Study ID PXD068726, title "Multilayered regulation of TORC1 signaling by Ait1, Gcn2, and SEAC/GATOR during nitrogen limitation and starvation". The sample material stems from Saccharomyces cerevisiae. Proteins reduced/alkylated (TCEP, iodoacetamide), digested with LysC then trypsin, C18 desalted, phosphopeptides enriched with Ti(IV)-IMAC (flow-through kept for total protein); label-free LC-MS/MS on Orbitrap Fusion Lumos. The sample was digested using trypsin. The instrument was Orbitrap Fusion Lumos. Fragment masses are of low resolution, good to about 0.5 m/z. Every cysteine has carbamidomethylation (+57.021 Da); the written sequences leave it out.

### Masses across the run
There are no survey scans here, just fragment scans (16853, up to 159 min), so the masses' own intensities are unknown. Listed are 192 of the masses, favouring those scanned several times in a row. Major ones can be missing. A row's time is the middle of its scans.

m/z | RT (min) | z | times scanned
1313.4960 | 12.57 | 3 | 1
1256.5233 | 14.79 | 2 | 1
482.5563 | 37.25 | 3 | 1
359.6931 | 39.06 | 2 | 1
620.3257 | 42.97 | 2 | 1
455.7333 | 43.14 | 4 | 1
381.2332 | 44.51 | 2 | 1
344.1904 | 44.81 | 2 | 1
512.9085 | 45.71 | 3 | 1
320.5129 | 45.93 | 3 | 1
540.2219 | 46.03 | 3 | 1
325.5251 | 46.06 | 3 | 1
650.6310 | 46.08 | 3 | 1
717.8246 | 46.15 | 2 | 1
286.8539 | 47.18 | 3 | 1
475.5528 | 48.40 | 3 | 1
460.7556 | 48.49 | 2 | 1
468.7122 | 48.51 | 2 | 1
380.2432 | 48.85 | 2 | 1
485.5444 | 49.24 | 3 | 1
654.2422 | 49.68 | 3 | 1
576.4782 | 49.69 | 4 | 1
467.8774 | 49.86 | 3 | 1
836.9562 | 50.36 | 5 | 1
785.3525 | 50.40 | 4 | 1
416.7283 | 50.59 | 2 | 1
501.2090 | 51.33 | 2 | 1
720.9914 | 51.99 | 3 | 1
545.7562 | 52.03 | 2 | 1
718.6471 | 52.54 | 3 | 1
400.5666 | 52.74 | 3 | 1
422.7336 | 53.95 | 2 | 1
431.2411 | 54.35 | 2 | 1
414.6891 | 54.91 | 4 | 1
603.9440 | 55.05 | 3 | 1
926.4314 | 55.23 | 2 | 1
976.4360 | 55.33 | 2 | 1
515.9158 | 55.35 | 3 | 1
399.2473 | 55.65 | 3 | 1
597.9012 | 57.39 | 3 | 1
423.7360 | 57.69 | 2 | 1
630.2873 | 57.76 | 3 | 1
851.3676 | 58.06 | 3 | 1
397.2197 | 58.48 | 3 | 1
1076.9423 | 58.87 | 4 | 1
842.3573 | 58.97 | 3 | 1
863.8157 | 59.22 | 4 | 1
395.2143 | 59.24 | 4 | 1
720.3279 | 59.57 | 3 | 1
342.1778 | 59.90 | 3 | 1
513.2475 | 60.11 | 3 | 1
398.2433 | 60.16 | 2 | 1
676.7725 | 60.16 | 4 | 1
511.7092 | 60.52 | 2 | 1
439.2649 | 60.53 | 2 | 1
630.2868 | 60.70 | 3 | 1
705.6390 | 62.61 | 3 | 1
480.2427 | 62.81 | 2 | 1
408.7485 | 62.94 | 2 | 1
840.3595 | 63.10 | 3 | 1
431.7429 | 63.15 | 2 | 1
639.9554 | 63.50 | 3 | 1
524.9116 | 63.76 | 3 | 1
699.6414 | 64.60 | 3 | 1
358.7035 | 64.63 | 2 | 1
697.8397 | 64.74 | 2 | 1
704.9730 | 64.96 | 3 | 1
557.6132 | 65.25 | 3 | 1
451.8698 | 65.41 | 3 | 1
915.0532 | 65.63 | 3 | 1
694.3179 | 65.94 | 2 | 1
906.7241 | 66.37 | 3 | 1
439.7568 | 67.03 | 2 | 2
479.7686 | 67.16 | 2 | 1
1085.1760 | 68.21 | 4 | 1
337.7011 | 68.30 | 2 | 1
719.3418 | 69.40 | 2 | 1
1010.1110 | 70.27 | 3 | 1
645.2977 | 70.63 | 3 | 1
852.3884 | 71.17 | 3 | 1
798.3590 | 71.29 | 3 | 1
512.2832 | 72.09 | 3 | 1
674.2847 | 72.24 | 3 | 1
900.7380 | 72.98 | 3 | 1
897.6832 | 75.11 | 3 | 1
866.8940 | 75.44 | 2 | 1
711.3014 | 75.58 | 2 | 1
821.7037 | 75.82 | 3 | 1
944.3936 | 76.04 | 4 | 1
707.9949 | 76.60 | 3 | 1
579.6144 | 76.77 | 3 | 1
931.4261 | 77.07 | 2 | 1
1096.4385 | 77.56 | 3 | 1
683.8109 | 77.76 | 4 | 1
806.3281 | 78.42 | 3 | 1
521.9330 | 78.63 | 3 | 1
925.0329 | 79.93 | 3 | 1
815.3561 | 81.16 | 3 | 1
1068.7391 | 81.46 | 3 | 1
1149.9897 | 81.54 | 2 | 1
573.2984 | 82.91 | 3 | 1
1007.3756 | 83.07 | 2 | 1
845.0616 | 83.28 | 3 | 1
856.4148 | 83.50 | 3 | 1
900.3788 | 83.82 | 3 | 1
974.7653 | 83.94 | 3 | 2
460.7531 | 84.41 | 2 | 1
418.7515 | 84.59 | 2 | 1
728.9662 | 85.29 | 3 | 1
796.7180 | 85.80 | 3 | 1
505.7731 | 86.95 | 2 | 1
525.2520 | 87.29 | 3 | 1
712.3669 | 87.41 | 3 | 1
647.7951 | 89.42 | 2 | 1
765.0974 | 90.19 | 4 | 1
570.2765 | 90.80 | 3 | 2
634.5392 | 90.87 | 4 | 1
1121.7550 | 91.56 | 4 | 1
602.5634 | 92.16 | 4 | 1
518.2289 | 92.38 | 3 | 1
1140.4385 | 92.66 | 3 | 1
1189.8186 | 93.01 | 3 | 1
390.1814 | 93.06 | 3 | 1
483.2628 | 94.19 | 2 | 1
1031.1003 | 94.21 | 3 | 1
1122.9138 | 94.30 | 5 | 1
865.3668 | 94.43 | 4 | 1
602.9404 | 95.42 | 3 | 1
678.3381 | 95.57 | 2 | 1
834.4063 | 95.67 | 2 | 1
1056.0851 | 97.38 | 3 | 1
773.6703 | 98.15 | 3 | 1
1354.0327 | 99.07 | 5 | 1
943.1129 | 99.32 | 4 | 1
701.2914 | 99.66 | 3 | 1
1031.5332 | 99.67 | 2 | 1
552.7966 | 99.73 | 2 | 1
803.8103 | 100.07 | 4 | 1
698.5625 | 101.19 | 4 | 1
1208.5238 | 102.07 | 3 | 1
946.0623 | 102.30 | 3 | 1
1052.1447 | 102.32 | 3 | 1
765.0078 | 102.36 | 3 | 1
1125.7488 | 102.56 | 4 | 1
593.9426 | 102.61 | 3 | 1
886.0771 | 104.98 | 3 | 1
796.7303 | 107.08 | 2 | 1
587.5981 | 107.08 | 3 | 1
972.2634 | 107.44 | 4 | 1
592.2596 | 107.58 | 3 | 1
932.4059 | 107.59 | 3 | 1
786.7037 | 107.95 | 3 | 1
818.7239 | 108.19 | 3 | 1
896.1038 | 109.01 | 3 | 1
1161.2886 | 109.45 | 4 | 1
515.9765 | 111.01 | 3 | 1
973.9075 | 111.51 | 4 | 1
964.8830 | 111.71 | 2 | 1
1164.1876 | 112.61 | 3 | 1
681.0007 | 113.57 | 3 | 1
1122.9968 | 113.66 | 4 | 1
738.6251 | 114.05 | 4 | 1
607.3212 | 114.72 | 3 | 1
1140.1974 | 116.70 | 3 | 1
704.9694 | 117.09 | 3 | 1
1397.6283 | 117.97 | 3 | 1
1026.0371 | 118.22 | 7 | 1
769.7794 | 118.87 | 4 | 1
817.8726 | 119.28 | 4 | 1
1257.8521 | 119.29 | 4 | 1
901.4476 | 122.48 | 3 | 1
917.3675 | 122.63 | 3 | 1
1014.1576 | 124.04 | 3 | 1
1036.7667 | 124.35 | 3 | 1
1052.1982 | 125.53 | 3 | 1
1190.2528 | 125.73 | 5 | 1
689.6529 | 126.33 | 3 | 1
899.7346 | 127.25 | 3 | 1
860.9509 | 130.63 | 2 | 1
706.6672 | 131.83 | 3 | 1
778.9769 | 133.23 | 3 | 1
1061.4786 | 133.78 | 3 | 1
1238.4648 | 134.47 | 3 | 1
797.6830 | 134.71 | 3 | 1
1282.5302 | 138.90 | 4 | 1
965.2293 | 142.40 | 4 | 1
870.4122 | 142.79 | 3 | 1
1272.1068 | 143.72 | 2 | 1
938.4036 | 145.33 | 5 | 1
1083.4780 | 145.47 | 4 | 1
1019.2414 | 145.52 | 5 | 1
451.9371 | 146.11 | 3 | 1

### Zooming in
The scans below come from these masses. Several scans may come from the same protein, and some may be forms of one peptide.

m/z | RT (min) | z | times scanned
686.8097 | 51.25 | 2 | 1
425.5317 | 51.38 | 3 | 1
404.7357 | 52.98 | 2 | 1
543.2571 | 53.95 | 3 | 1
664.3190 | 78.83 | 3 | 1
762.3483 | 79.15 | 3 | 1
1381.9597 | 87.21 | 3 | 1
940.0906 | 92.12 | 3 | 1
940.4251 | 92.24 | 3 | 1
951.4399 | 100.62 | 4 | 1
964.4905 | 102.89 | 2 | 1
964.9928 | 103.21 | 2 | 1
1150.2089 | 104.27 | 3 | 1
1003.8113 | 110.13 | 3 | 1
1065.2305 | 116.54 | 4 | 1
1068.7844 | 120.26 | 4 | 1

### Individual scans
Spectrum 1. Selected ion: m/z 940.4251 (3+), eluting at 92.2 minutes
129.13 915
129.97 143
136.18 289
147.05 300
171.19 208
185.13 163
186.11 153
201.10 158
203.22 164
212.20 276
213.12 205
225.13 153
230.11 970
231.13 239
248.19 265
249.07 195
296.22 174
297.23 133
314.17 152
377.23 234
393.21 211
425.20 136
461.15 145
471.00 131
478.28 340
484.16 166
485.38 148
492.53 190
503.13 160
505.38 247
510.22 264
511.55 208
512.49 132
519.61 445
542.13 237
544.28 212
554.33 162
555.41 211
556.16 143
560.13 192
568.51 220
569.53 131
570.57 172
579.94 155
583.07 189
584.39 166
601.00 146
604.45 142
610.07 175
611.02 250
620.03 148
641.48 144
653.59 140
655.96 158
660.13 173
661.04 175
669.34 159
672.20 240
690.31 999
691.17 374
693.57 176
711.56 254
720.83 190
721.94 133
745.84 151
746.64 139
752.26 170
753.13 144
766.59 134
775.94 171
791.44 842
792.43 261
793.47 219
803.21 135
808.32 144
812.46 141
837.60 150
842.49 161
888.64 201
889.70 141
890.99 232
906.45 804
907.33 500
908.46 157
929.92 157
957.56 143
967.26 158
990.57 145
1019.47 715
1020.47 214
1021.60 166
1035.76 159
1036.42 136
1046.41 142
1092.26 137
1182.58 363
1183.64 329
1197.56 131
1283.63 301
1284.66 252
Explained peaks: 129.13 [y1-H2O], 136.18 [Imm-Y], 147.05 [y1], 212.20 [b2-H2O], 230.11 [b2], 248.19 [y2], 377.23 [y3], 478.28 [y4], 519.61 [b10-H3PO4++], 604.45 [b12-H3PO4++], 653.59 [b12++], 690.31 [y6], 691.17 [y6 13C], 791.44 [y7], 792.43 [y7 13C], 842.49 [y15++], 906.45 [y8], 907.33 [y8 13C], 1019.47 [y9], 1020.47 [y9 13C], 1036.42 [b9], 1182.58 [y10], 1183.64 [y10 13C], 1283.63 [y11], 1284.66 [y11 13C]
Match: TKS(+79.97)GES(+79.97)TGKVVAETTYIDTPDTETK isolated at M+1 (confidence 45%); or TKS(+79.97)GEST(+79.97)GKVVAETTYIDTPDTETK isolated at M+1 (confidence 25%); or TKSGES(+79.97)T(+79.97)GKVVAETTYIDTPDTETK isolated at M+1 (confidence 20%)
The peaks do not settle the modification site.
Source protein: Ubiquitin-binding protein CUE5 (CUE5, Q08412)

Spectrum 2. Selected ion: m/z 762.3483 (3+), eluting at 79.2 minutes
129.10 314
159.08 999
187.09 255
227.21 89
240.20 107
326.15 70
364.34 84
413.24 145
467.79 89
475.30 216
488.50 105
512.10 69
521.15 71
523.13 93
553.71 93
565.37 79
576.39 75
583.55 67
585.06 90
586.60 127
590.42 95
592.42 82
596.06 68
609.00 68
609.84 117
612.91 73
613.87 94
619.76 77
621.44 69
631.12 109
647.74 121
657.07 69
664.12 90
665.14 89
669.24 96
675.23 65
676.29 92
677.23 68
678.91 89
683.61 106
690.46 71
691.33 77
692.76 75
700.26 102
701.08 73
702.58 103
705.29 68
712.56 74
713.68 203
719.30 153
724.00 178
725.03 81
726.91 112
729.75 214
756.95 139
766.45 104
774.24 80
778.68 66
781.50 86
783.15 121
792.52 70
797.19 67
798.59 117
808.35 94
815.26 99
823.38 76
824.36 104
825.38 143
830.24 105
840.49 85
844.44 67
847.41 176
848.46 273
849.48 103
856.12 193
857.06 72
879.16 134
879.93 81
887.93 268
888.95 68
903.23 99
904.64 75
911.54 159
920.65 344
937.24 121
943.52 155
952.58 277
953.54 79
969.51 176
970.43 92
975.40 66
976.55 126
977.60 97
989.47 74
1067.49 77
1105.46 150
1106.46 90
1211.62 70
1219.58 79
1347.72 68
Explained peaks: 159.08 [Imm-W], 364.34 [b7-H3PO4++], 413.24 [b7++], 475.30 [y3], 590.42 [y4], 609.84 [y9++], 719.30 [y5 or b12++], 729.75 [precursor-H3PO4+++], 808.35 [b7-NH3], 825.38 [b7], 840.49 [b8-H3PO4], 848.46 [y6], 849.48 [y6 13C], 937.24 [y15-H3PO4++], 969.51 [b9-H3PO4], 970.43 [b9-H3PO4 13C], 976.55 [y7], 977.60 [y7 13C], 1067.49 [b9], 1105.46 [y8], 1106.46 [y8 13C], 1211.62 [b11-H3PO4], 1347.72 [y10]
Match: KGESQT(+79.97)NIEIEKEEDWNR (confidence 70%); or KGES(+79.97)QTNIEIEKEEDWNR (confidence 30%)
The peaks do not settle the modification site.
Source protein: T-complex protein 1 subunit gamma (CCT3, P39077)

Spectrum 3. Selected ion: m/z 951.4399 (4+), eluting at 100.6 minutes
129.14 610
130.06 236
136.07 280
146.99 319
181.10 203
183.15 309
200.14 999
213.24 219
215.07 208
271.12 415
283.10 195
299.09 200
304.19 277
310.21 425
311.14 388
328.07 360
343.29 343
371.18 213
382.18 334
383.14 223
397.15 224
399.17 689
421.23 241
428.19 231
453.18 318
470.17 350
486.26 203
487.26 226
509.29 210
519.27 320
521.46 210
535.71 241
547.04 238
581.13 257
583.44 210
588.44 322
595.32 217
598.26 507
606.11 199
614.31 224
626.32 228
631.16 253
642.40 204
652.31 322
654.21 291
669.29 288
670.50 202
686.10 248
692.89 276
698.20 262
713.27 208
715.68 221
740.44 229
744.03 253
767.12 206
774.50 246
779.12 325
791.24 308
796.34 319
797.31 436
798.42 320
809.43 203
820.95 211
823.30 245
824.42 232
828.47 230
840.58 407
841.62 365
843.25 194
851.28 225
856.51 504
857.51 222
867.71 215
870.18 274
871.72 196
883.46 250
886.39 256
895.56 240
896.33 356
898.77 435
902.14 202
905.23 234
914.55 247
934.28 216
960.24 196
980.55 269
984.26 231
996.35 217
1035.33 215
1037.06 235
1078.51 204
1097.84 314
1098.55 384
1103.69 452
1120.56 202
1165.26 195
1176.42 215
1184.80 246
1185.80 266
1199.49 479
Explained peaks: 129.14 [y1-H2O], 136.07 [Imm-Y], 146.99 [y1], 200.14 [b2], 271.12 [b3], 310.21 [y2], 399.17 [b4], 421.23 [y3-H2O], 470.17 [b5], 598.26 [b6], 654.21 [y5], 669.29 [b7], 797.31 [b8], 856.51 [b17++ or y7], 984.26 [y8], 996.35 [b10], 1098.55 [y9], 1103.69 [b21++], 1199.49 [y10]
Match: AQAQAQAQAQSQAQTSIEALT(+79.97)PTEATNQSDTNEYK (confidence 50%); or AQAQAQAQAQSQAQTSIEALTPT(+79.97)EATNQSDTNEYK (confidence 20%); or AQAQAQAQAQSQAQTS(+79.97)IEALTPTEATNQSDTNEYK (confidence 10%); or AQAQAQAQAQS(+79.97)QAQTSIEALTPTEATNQSDTNEYK (confidence 10%)
The peaks do not settle the modification site.
Source protein: Styryl dye vacuolar localization protein 3 (SVL3, Q03088)

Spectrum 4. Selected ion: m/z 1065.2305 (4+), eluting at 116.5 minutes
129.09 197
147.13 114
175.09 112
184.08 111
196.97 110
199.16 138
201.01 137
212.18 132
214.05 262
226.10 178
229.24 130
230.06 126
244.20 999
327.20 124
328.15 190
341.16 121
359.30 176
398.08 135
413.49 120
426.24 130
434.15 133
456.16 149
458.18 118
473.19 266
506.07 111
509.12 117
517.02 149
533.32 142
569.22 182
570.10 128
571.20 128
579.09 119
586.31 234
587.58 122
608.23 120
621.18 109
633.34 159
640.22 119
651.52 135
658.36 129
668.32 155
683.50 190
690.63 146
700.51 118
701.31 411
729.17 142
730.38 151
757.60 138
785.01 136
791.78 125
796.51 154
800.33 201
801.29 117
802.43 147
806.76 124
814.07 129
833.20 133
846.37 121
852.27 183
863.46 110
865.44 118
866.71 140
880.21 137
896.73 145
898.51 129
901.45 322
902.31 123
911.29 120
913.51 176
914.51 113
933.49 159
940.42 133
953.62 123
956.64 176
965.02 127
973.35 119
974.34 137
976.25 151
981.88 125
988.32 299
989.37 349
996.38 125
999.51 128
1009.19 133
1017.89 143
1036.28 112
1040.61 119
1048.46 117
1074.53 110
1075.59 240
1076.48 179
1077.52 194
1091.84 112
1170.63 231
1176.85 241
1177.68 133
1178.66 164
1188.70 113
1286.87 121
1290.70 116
Explained peaks: 129.09 [y1-H2O], 147.13 [y1], 214.05 [b2], 226.10 [y2-H2O], 244.20 [y2], 328.15 [b3], 341.16 [y3-H2O], 359.30 [y3], 456.16 [y4-NH3], 473.19 [y4], 586.31 [y5], 701.31 [y6], 800.33 [b8 or y7], 901.45 [y8], 902.31 [y8 13C], 1075.59 [y10], 1076.48 [y10 13C], 1290.70 [y12]
Match: VNNSSSNPDIS(+79.97)TNSVVHNAMQFTNTNNNTSSTVDINDPK (confidence 20%); or VNNSSSNPDISTNS(+79.97)VVHNAMQFTNTNNNTSSTVDINDPK (confidence 15%); or VNNSSSNPDIST(+79.97)NSVVHNAMQFTNTNNNTSSTVDINDPK (confidence 10%); or VNNSSS(+79.97)NPDISTNSVVHNAMQFTNTNNNTSSTVDINDPK (confidence 10%)
The peaks do not settle the modification site.
Source protein: Styryl dye vacuolar localization protein 3 (SVL3, Q03088), if the peptide is right

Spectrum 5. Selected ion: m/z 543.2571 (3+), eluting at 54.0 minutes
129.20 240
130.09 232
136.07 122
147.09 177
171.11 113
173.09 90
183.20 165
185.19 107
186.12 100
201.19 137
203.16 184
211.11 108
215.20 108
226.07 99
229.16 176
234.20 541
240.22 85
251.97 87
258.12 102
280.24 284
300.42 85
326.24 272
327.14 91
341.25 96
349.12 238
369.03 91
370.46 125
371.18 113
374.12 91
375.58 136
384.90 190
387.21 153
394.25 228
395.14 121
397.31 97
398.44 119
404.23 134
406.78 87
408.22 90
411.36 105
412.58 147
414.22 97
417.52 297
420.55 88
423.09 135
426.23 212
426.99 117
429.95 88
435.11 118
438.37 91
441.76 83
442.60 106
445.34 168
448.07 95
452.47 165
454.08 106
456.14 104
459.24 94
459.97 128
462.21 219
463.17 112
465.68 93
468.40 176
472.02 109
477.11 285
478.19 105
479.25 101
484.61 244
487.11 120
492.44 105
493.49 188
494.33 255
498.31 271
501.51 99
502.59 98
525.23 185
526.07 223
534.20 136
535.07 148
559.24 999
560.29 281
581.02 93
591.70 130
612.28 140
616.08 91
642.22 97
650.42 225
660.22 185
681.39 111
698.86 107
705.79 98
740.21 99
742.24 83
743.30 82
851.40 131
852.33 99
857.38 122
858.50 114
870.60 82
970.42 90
Explained peaks: 147.09 [y1], 234.20 [y2], 341.25 [b6-H3PO4++], 349.12 [y3], 387.21 [b3], 462.21 [y4], 559.24 [y5], 560.29 [y5 13C], 612.28 [b5], 660.22 [y6], 698.86 [y12++], 970.42 [b9-H3PO4]
Match: TERPQS(+79.97)STTPIDSK isolated at M+1 (confidence 65%); or TERPQSS(+79.97)TTPIDSK isolated at M+1 (confidence 25%)
The peaks do not settle the modification site.
Source protein: Serine/threonine-protein phosphatase 2B catalytic subunit A2 (CMP2, P14747)

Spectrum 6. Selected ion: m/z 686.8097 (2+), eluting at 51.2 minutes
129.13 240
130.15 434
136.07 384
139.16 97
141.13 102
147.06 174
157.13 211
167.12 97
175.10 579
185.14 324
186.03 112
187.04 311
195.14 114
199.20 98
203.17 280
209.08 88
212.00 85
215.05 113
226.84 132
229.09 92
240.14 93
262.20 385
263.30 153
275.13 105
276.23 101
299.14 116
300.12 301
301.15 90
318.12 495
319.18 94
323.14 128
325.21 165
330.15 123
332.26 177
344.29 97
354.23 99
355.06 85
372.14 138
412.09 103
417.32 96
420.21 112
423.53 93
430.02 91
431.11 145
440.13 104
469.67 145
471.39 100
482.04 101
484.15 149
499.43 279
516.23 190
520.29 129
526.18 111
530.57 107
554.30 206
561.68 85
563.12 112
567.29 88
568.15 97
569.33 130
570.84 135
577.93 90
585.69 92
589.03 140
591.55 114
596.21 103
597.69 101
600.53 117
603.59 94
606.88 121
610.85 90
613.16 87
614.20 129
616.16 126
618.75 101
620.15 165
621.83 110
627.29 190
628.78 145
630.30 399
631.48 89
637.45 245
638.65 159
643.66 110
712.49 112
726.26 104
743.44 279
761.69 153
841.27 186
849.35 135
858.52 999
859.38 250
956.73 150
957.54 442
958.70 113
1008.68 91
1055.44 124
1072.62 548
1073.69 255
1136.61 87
Explained peaks: 129.13 [y1-H2O], 147.06 [y1], 175.10 [a2], 185.14 [b2-H2O], 203.17 [b2], 275.13 [y2], 300.12 [b3-H2O], 318.12 [b3], 332.26 [y3], 417.32 [b4], 516.23 [y5-H3PO4], 614.20 [y5], 627.29 [b6-H2O or y11-H2O++], 630.30 [y6-H3PO4], 631.48 [y6-H3PO4 13C], 743.44 [y7-H3PO4], 841.27 [y7], 858.52 [y8-H3PO4], 859.38 [y8-H3PO4 13C], 957.54 [y9-H3PO4], 958.70 [y9-H3PO4 13C], 1055.44 [y9], 1072.62 [y10-H3PO4], 1073.69 [y10-H3PO4 13C]
Match: TTDVDLNS(+79.97)DGKK (confidence 99%)
Source protein: Ubiquitin-binding protein CUE5 (CUE5, Q08412)

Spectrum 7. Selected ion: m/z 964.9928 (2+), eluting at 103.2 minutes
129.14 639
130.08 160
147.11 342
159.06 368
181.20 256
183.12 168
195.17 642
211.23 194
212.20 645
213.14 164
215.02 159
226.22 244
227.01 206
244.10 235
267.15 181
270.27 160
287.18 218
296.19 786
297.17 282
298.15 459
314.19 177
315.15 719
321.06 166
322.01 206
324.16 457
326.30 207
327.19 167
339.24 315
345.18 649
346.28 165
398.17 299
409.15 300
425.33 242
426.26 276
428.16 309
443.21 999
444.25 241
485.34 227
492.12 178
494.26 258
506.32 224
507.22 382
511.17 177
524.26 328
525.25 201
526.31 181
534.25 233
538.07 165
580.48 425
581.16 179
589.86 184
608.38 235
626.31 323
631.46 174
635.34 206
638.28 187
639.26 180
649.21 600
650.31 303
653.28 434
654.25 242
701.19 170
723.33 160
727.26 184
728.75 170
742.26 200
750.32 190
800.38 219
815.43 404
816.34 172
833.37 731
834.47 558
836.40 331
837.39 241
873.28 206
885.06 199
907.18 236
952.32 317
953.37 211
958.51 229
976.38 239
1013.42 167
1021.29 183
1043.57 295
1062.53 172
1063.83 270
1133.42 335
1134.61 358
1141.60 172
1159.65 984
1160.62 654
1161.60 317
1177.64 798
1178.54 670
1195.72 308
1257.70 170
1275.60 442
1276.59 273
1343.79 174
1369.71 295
Explained peaks: 129.14 [y1-H2O], 147.11 [y1], 159.06 [Imm-W], 287.18 [a2], 298.15 [b2-NH3], 315.15 [b2], 345.18 [y3], 426.26 [b3-NH3], 428.16 [y4-H3PO4 or y8-H3PO4++], 443.21 [b3], 444.25 [b3 13C], 635.34 [b5-H2O], 638.28 [y11++], 653.28 [b5], 654.25 [b5 13C], 742.26 [y6], 750.32 [b6], 952.32 [y8], 953.37 [y8 13C], 958.51 [b8-H2O], 976.38 [b8], 1177.64 [y11-H3PO4], 1178.54 [y10], 1275.60 [y11], 1276.59 [y11 13C]
Match: KWQPLPPEPLDTT(+79.97)PTK isolated at M+1 (confidence 90%); or KWQPLPPEPLDT(+79.97)TPTK isolated at M+1 (confidence 5%)
The peaks do not settle the modification site.
Source protein: Ubiquitin-binding protein CUE5 (CUE5, Q08412)

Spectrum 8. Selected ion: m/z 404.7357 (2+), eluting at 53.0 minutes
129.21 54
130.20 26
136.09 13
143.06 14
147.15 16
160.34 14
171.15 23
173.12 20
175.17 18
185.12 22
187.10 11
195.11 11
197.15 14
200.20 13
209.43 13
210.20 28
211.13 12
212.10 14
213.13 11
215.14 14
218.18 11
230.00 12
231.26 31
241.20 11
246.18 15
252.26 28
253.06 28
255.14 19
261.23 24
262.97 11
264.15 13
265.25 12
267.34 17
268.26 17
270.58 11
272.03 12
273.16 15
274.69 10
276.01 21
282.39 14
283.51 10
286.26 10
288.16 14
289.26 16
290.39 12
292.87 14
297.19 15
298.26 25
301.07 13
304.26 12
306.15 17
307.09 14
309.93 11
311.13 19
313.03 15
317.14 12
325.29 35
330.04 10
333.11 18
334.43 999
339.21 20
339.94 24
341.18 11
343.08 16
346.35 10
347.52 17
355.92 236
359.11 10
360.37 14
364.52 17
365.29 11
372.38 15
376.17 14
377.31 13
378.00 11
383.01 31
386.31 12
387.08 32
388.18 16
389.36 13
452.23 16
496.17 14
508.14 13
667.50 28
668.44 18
Explained peaks: 129.21 [y1-H2O], 171.15 [b2], 334.43 [b3]
Match: LGYEKAK (confidence 60%)
Source protein: Sporulation-specific glucan 1,3-beta-glucosidase (SPR1, P32603), if the peptide is right

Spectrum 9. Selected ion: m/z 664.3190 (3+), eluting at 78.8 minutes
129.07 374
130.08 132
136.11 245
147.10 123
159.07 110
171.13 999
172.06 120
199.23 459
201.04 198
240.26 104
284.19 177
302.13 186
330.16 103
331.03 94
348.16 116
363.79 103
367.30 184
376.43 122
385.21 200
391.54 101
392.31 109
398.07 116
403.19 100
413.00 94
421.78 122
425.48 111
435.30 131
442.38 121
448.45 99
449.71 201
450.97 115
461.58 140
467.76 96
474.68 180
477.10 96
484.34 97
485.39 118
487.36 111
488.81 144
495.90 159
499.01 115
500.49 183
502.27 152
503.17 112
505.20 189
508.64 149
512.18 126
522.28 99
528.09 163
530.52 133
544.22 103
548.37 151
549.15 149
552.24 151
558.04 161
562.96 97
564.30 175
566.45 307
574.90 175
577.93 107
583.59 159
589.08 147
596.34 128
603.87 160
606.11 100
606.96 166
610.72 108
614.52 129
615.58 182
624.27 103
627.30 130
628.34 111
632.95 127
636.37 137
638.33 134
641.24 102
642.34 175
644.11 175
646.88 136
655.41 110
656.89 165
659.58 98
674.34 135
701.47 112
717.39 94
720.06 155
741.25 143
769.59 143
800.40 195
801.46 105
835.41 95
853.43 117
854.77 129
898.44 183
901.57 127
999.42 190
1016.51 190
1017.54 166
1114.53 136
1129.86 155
Explained peaks: 129.07 [y1-H2O], 136.11 [Imm-Y], 147.10 [y1], 171.13 [a2], 199.23 [b2], 376.43 [y3], 500.49 [y8++ or b5], 505.20 [y4], 558.04 [y9++], 614.52 [y10++], 800.40 [y7-H3PO4], 898.44 [y7], 999.42 [y8], 1114.53 [y9]
Match: VVAETTYIDTPDT(+79.97)ETKK (confidence 85%); or VVAETTYIDT(+79.97)PDTETKK (confidence 5%); or VVAETTYIDTPDTET(+79.97)KK (confidence 5%)
The peaks do not settle the modification site.
Source protein: Ubiquitin-binding protein CUE5 (CUE5, Q08412)

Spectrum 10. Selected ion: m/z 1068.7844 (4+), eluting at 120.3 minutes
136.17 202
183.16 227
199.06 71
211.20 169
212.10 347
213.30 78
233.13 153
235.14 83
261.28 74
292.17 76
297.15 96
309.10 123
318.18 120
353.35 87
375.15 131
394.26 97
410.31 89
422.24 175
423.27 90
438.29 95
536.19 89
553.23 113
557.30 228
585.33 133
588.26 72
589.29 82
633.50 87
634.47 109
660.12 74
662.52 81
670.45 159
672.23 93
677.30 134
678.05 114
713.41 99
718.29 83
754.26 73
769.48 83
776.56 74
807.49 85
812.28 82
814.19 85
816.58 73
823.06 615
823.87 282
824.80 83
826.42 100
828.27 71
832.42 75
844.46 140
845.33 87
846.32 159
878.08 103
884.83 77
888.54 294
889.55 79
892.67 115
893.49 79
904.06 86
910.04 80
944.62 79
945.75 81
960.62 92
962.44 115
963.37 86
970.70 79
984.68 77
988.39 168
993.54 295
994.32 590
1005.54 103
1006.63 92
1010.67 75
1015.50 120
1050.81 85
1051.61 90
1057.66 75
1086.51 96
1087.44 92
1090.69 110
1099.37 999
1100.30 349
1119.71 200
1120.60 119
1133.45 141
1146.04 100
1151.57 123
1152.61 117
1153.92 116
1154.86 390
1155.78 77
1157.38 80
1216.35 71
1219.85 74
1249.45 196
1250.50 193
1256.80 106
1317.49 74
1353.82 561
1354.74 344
Explained peaks: 136.17 [Imm-Y], 812.28 [b16-H3PO4++ or b15++], 823.06 [y15++], 888.54 [y16++], 892.67 [y8], 893.49 [y8 13C], 944.62 [b8], 993.54 [y18++], 1005.54 [y9], 1015.50 [b9], 1050.81 [y19++], 1086.51 [b10 or b20++], 1099.37 [y20++], 1119.71 [y10], 1120.60 [y10 13C], 1151.57 [b11-H3PO4], 1219.85 [y22++], 1256.80 [y11], 1353.82 [y12], 1354.74 [y12 13C]
Match: KES(+79.97)PTTYGAAYPYGGPLLQPNPIMPGHPHNISSPIYGIR isolated at M+1 (confidence 40%); or KESPTTYGAAYPY(+79.97)GGPLLQPNPIMPGHPHNISSPIYGIR isolated at M+1 (confidence 30%); or KESPTTY(+79.97)GAAYPYGGPLLQPNPIMPGHPHNISSPIYGIR isolated at M+1 (confidence 10%); or KESPT(+79.97)TYGAAYPYGGPLLQPNPIMPGHPHNISSPIYGIR isolated at M+1 (confidence 5%)
The peaks do not settle the modification site.
Source protein: Pumilio homology domain family member 4 (PUF4, P25339)

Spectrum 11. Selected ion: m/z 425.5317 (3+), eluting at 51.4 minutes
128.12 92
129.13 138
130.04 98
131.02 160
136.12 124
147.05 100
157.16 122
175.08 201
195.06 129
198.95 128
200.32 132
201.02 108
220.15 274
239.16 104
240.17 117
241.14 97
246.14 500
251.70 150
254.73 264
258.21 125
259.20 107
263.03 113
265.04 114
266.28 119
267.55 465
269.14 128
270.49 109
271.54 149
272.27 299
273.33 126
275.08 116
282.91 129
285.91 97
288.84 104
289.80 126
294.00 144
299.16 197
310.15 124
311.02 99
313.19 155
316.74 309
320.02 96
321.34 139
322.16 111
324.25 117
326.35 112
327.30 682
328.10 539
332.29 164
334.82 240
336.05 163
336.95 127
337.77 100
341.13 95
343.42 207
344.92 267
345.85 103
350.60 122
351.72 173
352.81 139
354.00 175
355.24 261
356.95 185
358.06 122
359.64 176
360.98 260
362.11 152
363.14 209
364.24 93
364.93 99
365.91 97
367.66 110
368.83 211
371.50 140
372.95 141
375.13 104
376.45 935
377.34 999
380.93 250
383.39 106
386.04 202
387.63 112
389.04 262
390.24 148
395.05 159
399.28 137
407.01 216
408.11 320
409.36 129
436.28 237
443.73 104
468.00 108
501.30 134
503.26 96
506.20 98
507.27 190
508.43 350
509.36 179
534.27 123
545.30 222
Explained peaks: 147.05 [y1], 327.30 [b5-H2O++], 503.26 [y4], 508.43 [b8++]
Match: QHEM(+15.99)ETNELK (confidence 30%)
Source protein: Styryl dye vacuolar localization protein 3 (SVL3, Q03088), if the peptide is right

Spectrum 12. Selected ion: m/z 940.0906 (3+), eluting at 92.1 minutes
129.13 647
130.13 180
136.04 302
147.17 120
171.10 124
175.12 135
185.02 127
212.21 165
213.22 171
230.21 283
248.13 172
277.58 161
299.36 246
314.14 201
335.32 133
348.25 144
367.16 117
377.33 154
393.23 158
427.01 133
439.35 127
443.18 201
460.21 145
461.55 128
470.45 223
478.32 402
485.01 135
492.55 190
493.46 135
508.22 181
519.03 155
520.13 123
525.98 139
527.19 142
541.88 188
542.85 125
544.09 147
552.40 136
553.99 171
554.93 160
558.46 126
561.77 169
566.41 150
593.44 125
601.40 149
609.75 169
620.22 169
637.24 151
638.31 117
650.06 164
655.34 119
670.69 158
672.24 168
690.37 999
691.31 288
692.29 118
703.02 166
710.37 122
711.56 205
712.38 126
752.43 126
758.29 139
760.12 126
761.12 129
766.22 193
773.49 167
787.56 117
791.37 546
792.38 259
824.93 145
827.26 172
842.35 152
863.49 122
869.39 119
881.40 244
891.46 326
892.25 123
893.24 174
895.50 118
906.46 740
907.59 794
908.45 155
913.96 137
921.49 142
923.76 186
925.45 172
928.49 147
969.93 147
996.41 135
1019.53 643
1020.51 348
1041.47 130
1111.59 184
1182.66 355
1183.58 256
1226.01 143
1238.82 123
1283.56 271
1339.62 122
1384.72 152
Explained peaks: 129.13 [y1-H2O], 136.04 [Imm-Y], 147.17 [y1], 212.21 [b2-H2O], 213.22 [b2-NH3], 230.21 [b2], 248.13 [y2], 377.33 [y3 or b7-H3PO4++], 478.32 [y4], 593.44 [y5], 690.37 [y6], 691.31 [y6 13C], 791.37 [y7], 792.38 [y7 13C], 906.46 [y8], 907.59 [precursor-H3PO4+++], 1019.53 [y9], 1020.51 [y9 13C], 1182.66 [y10], 1183.58 [y10 13C], 1283.56 [y11], 1384.72 [y12]
Match: TKS(+79.97)GES(+79.97)TGKVVAETTYIDTPDTETK (confidence 25%); or T(+79.97)KSGES(+79.97)TGKVVAETTYIDTPDTETK (confidence 25%); or TKS(+79.97)GEST(+79.97)GKVVAETTYIDTPDTETK (confidence 20%); or T(+79.97)KSGEST(+79.97)GKVVAETTYIDTPDTETK (confidence 15%)
The peaks do not settle the modification site.
Source protein: Ubiquitin-binding protein CUE5 (CUE5, Q08412)

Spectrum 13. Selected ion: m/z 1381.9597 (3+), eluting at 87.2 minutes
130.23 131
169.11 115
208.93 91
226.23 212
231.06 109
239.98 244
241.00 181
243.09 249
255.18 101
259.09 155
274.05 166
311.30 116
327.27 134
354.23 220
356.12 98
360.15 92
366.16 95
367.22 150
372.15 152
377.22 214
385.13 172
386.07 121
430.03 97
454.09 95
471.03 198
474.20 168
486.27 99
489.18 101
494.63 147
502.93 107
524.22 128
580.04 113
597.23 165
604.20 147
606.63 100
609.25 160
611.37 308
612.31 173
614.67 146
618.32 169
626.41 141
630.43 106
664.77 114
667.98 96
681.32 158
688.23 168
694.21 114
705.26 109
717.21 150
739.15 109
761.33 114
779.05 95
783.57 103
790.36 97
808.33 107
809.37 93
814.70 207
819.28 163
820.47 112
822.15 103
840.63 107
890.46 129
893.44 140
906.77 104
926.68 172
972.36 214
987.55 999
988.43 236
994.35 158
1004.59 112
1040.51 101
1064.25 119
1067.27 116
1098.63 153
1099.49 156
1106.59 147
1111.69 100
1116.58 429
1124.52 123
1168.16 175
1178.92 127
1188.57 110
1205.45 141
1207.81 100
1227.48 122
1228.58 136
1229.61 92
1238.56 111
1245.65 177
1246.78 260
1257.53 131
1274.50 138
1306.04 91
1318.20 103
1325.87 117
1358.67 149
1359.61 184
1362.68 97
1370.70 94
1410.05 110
Explained peaks: 231.06 [b2], 360.15 [b3], 377.22 [y3], 489.18 [b4], 604.20 [y5], 761.33 [b7], 819.28 [y7], 820.47 [y7 13C], 890.46 [y8 or b8], 987.55 [y9], 988.43 [y9 13C], 1106.59 [b10], 1116.58 [y10], 1205.45 [b11], 1245.65 [y11], 1274.50 [b12-H2O or b23++], 1358.67 [y12]
Match: DDEESKGESEVSPQEQNQEQGSEPAAIEEPASQNITEK (confidence 90%)
Source protein: Protein THO1 (THO1, P40040)

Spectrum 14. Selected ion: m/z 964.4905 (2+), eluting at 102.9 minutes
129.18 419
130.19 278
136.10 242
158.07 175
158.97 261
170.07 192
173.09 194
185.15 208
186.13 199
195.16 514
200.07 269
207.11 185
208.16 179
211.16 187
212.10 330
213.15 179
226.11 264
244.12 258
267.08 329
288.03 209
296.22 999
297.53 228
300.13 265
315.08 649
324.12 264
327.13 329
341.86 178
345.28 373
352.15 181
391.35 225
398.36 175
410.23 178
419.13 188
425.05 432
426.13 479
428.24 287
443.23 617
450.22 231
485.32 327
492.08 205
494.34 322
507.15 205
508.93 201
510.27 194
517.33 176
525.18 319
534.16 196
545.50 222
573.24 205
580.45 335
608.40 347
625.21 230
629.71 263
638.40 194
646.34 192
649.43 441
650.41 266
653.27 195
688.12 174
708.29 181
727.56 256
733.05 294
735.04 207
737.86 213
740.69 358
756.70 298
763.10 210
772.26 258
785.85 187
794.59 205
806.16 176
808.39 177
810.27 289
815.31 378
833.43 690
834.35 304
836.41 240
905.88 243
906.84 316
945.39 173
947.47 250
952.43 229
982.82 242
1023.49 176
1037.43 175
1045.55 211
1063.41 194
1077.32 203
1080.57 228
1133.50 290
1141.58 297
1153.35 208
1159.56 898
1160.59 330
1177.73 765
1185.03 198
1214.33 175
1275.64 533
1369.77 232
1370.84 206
Explained peaks: 129.18 [y1-H2O], 158.97 [Imm-W], 315.08 [b2], 345.28 [y3], 428.24 [y4-H3PO4], 443.23 [b3], 638.40 [y11++], 653.27 [b5], 952.43 [y8], 1080.57 [y10-H3PO4], 1177.73 [y11-H3PO4], 1275.64 [y11]
Match: KWQPLPPEPLDTT(+79.97)PTK (confidence 85%); or KWQPLPPEPLDT(+79.97)TPTK (confidence 15%)
The peaks do not settle the modification site.
Source protein: Ubiquitin-binding protein CUE5 (CUE5, Q08412)

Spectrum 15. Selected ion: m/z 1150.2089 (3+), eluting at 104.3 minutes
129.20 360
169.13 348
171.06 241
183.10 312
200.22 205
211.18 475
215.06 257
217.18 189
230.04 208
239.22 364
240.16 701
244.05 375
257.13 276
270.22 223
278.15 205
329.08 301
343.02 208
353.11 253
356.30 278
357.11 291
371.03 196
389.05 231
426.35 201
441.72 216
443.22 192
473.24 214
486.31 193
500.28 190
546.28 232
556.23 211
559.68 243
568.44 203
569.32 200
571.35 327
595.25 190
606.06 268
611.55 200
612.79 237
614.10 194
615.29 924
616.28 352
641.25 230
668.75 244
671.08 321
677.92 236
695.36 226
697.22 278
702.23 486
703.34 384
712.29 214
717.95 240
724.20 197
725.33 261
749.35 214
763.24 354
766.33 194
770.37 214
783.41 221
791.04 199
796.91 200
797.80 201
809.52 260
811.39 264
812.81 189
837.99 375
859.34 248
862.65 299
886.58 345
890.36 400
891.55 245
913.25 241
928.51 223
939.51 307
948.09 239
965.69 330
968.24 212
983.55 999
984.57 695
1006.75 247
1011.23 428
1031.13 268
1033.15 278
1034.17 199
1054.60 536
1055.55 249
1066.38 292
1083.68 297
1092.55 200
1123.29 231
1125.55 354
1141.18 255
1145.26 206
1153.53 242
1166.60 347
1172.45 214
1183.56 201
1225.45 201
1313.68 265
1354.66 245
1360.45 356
Explained peaks: 129.20 [y1-H2O], 215.06 [b2], 343.02 [b3], 389.05 [y3], 500.28 [y4-H2O], 568.44 [b5], 615.29 [y5], 616.28 [y5 13C], 702.23 [y6], 770.37 [b7], 886.58 [y8], 948.09 [b19-H3PO4++], 983.55 [y9], 984.57 [y9 13C], 1011.23 [b10], 1054.60 [y10], 1055.55 [y10 13C], 1125.55 [y11], 1183.56 [b12 or y23++], 1313.68 [y13]
Match: DVQKPSDGPSATAS(+79.97)ENEQAAASTAAPALSPEEIK isolated at M+1 (confidence 55%); or DVQKPS(+79.97)DGPSATASENEQAAASTAAPALSPEEIK isolated at M+1 (confidence 10%); or DVQKPSDGPS(+79.97)ATASENEQAAASTAAPALSPEEIK isolated at M+1 (confidence 10%); or DVQKPSDGPSAT(+79.97)ASENEQAAASTAAPALSPEEIK isolated at M+1 (confidence 10%)
The peaks do not settle the modification site.
Source protein: Protein THO1 (THO1, P40040)

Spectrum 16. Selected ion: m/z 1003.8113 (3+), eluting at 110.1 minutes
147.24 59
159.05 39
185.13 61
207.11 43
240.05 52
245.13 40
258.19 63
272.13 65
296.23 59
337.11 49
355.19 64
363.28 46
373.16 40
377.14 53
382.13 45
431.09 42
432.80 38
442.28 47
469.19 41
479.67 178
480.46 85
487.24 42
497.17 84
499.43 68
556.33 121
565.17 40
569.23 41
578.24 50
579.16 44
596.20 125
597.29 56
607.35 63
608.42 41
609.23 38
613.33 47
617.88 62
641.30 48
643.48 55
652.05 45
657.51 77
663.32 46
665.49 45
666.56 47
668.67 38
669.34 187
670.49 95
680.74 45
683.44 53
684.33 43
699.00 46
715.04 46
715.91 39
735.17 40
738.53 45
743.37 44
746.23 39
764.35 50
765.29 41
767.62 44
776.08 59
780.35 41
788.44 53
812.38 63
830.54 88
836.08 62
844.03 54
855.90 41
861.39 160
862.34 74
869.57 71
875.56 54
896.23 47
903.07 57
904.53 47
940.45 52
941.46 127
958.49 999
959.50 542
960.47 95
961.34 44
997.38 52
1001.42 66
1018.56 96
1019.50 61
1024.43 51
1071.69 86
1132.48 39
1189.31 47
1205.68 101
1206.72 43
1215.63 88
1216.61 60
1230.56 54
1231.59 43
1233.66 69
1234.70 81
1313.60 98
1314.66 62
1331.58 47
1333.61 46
Explained peaks: 147.24 [y1], 363.28 [y3], 479.67 [y9++], 487.24 [b4], 556.33 [b5-H3PO4], 663.32 [y6], 669.34 [b6-H3PO4], 670.49 [b6-H3PO4 13C], 764.35 [y7], 830.54 [y16-H2O++], 861.39 [y8], 862.34 [y8 13C], 940.45 [y9-H2O], 941.46 [y9-NH3], 958.49 [y9], 959.50 [y9 13C], 1001.42 [b8], 1018.56 [b9-H3PO4], 1019.50 [b9-H3PO4 13C], 1071.69 [y10], 1132.48 [b10-H3PO4], 1233.66 [b11-H3PO4], 1313.60 [b11-H2O], 1314.66 [b11-H2O 13C], 1331.58 [b11]
Match: TRTQS(+79.97)ISFDNTPSSTSFIPPTNSVSEK isolated at M+1 (confidence 50%); or T(+79.97)RTQSISFDNTPSSTSFIPPTNSVSEK isolated at M+1 (confidence 25%); or TRTQSIS(+79.97)FDNTPSSTSFIPPTNSVSEK isolated at M+1 (confidence 10%); or TRT(+79.97)QSISFDNTPSSTSFIPPTNSVSEK isolated at M+1 (confidence 10%)
The peaks do not settle the modification site.
Source protein: Pumilio homology domain family member 4 (PUF4, P25339)

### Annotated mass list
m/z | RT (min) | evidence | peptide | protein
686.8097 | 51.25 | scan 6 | TTDVDLNS(+79.97)DGKK | CUE5
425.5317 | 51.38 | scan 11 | QHEM(+15.99)ETNELK (only a guess) | SVL3, if the peptide is right
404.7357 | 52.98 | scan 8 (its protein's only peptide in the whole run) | LGYEKAK (uncertain) | SPR1, if the peptide is right (rests on one peptide)
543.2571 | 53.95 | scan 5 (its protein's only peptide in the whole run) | TERPQS(+79.97)STTPIDSK isolated at M+1 (site uncertain) | CMP2 (rests on one peptide)
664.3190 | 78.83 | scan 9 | VVAETTYIDTPDT(+79.97)ETKK (site uncertain) | CUE5
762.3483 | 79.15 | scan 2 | KGESQT(+79.97)NIEIEKEEDWNR (site uncertain) | CCT3
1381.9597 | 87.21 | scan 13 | DDEESKGESEVSPQEQNQEQGSEPAAIEEPASQNITEK | THO1
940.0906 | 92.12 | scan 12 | TKS(+79.97)GES(+79.97)TGKVVAETTYIDTPDTETK (site uncertain) | CUE5
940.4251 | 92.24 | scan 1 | TKS(+79.97)GES(+79.97)TGKVVAETTYIDTPDTETK isolated at M+1 (site uncertain) | CUE5
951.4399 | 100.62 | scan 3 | AQAQAQAQAQSQAQTSIEALT(+79.97)PTEATNQSDTNEYK (site uncertain) | SVL3
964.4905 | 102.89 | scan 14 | KWQPLPPEPLDTT(+79.97)PTK (site uncertain) | CUE5
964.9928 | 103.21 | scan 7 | KWQPLPPEPLDTT(+79.97)PTK isolated at M+1 (site uncertain) | CUE5
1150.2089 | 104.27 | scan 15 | DVQKPSDGPSATAS(+79.97)ENEQAAASTAAPALSPEEIK isolated at M+1 (site uncertain) | THO1
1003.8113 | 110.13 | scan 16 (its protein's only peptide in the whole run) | TRTQS(+79.97)ISFDNTPSSTSFIPPTNSVSEK isolated at M+1 (site uncertain) | PUF4 (rests on one peptide)
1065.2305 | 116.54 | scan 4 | VNNSSSNPDIS(+79.97)TNSVVHNAMQFTNTNNNTSSTVDINDPK (only a guess) | SVL3, if the peptide is right
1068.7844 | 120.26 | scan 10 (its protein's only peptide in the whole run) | KES(+79.97)PTTYGAAYPYGGPLLQPNPIMPGHPHNISSPIYGIR isolated at M+1 (site uncertain) | PUF4 (rests on one peptide)

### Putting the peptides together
- Scans 1, 6, 7, 9, 12 and 14: 4 peptides of Ubiquitin-binding protein CUE5 (CUE5, Q08412). These scans cover residues 29-40 and 346-387 of its 411 residues.
- Scans 10 and 16: 2 peptides of Pumilio homology domain family member 4 (PUF4, P25339). These scans cover residues 250-276 and 298-336 of its 888 residues.
- Scans 13 and 15: 2 peptides of Protein THO1 (THO1, P40040). These scans cover residues 37-74 and 93-126 of its 218 residues.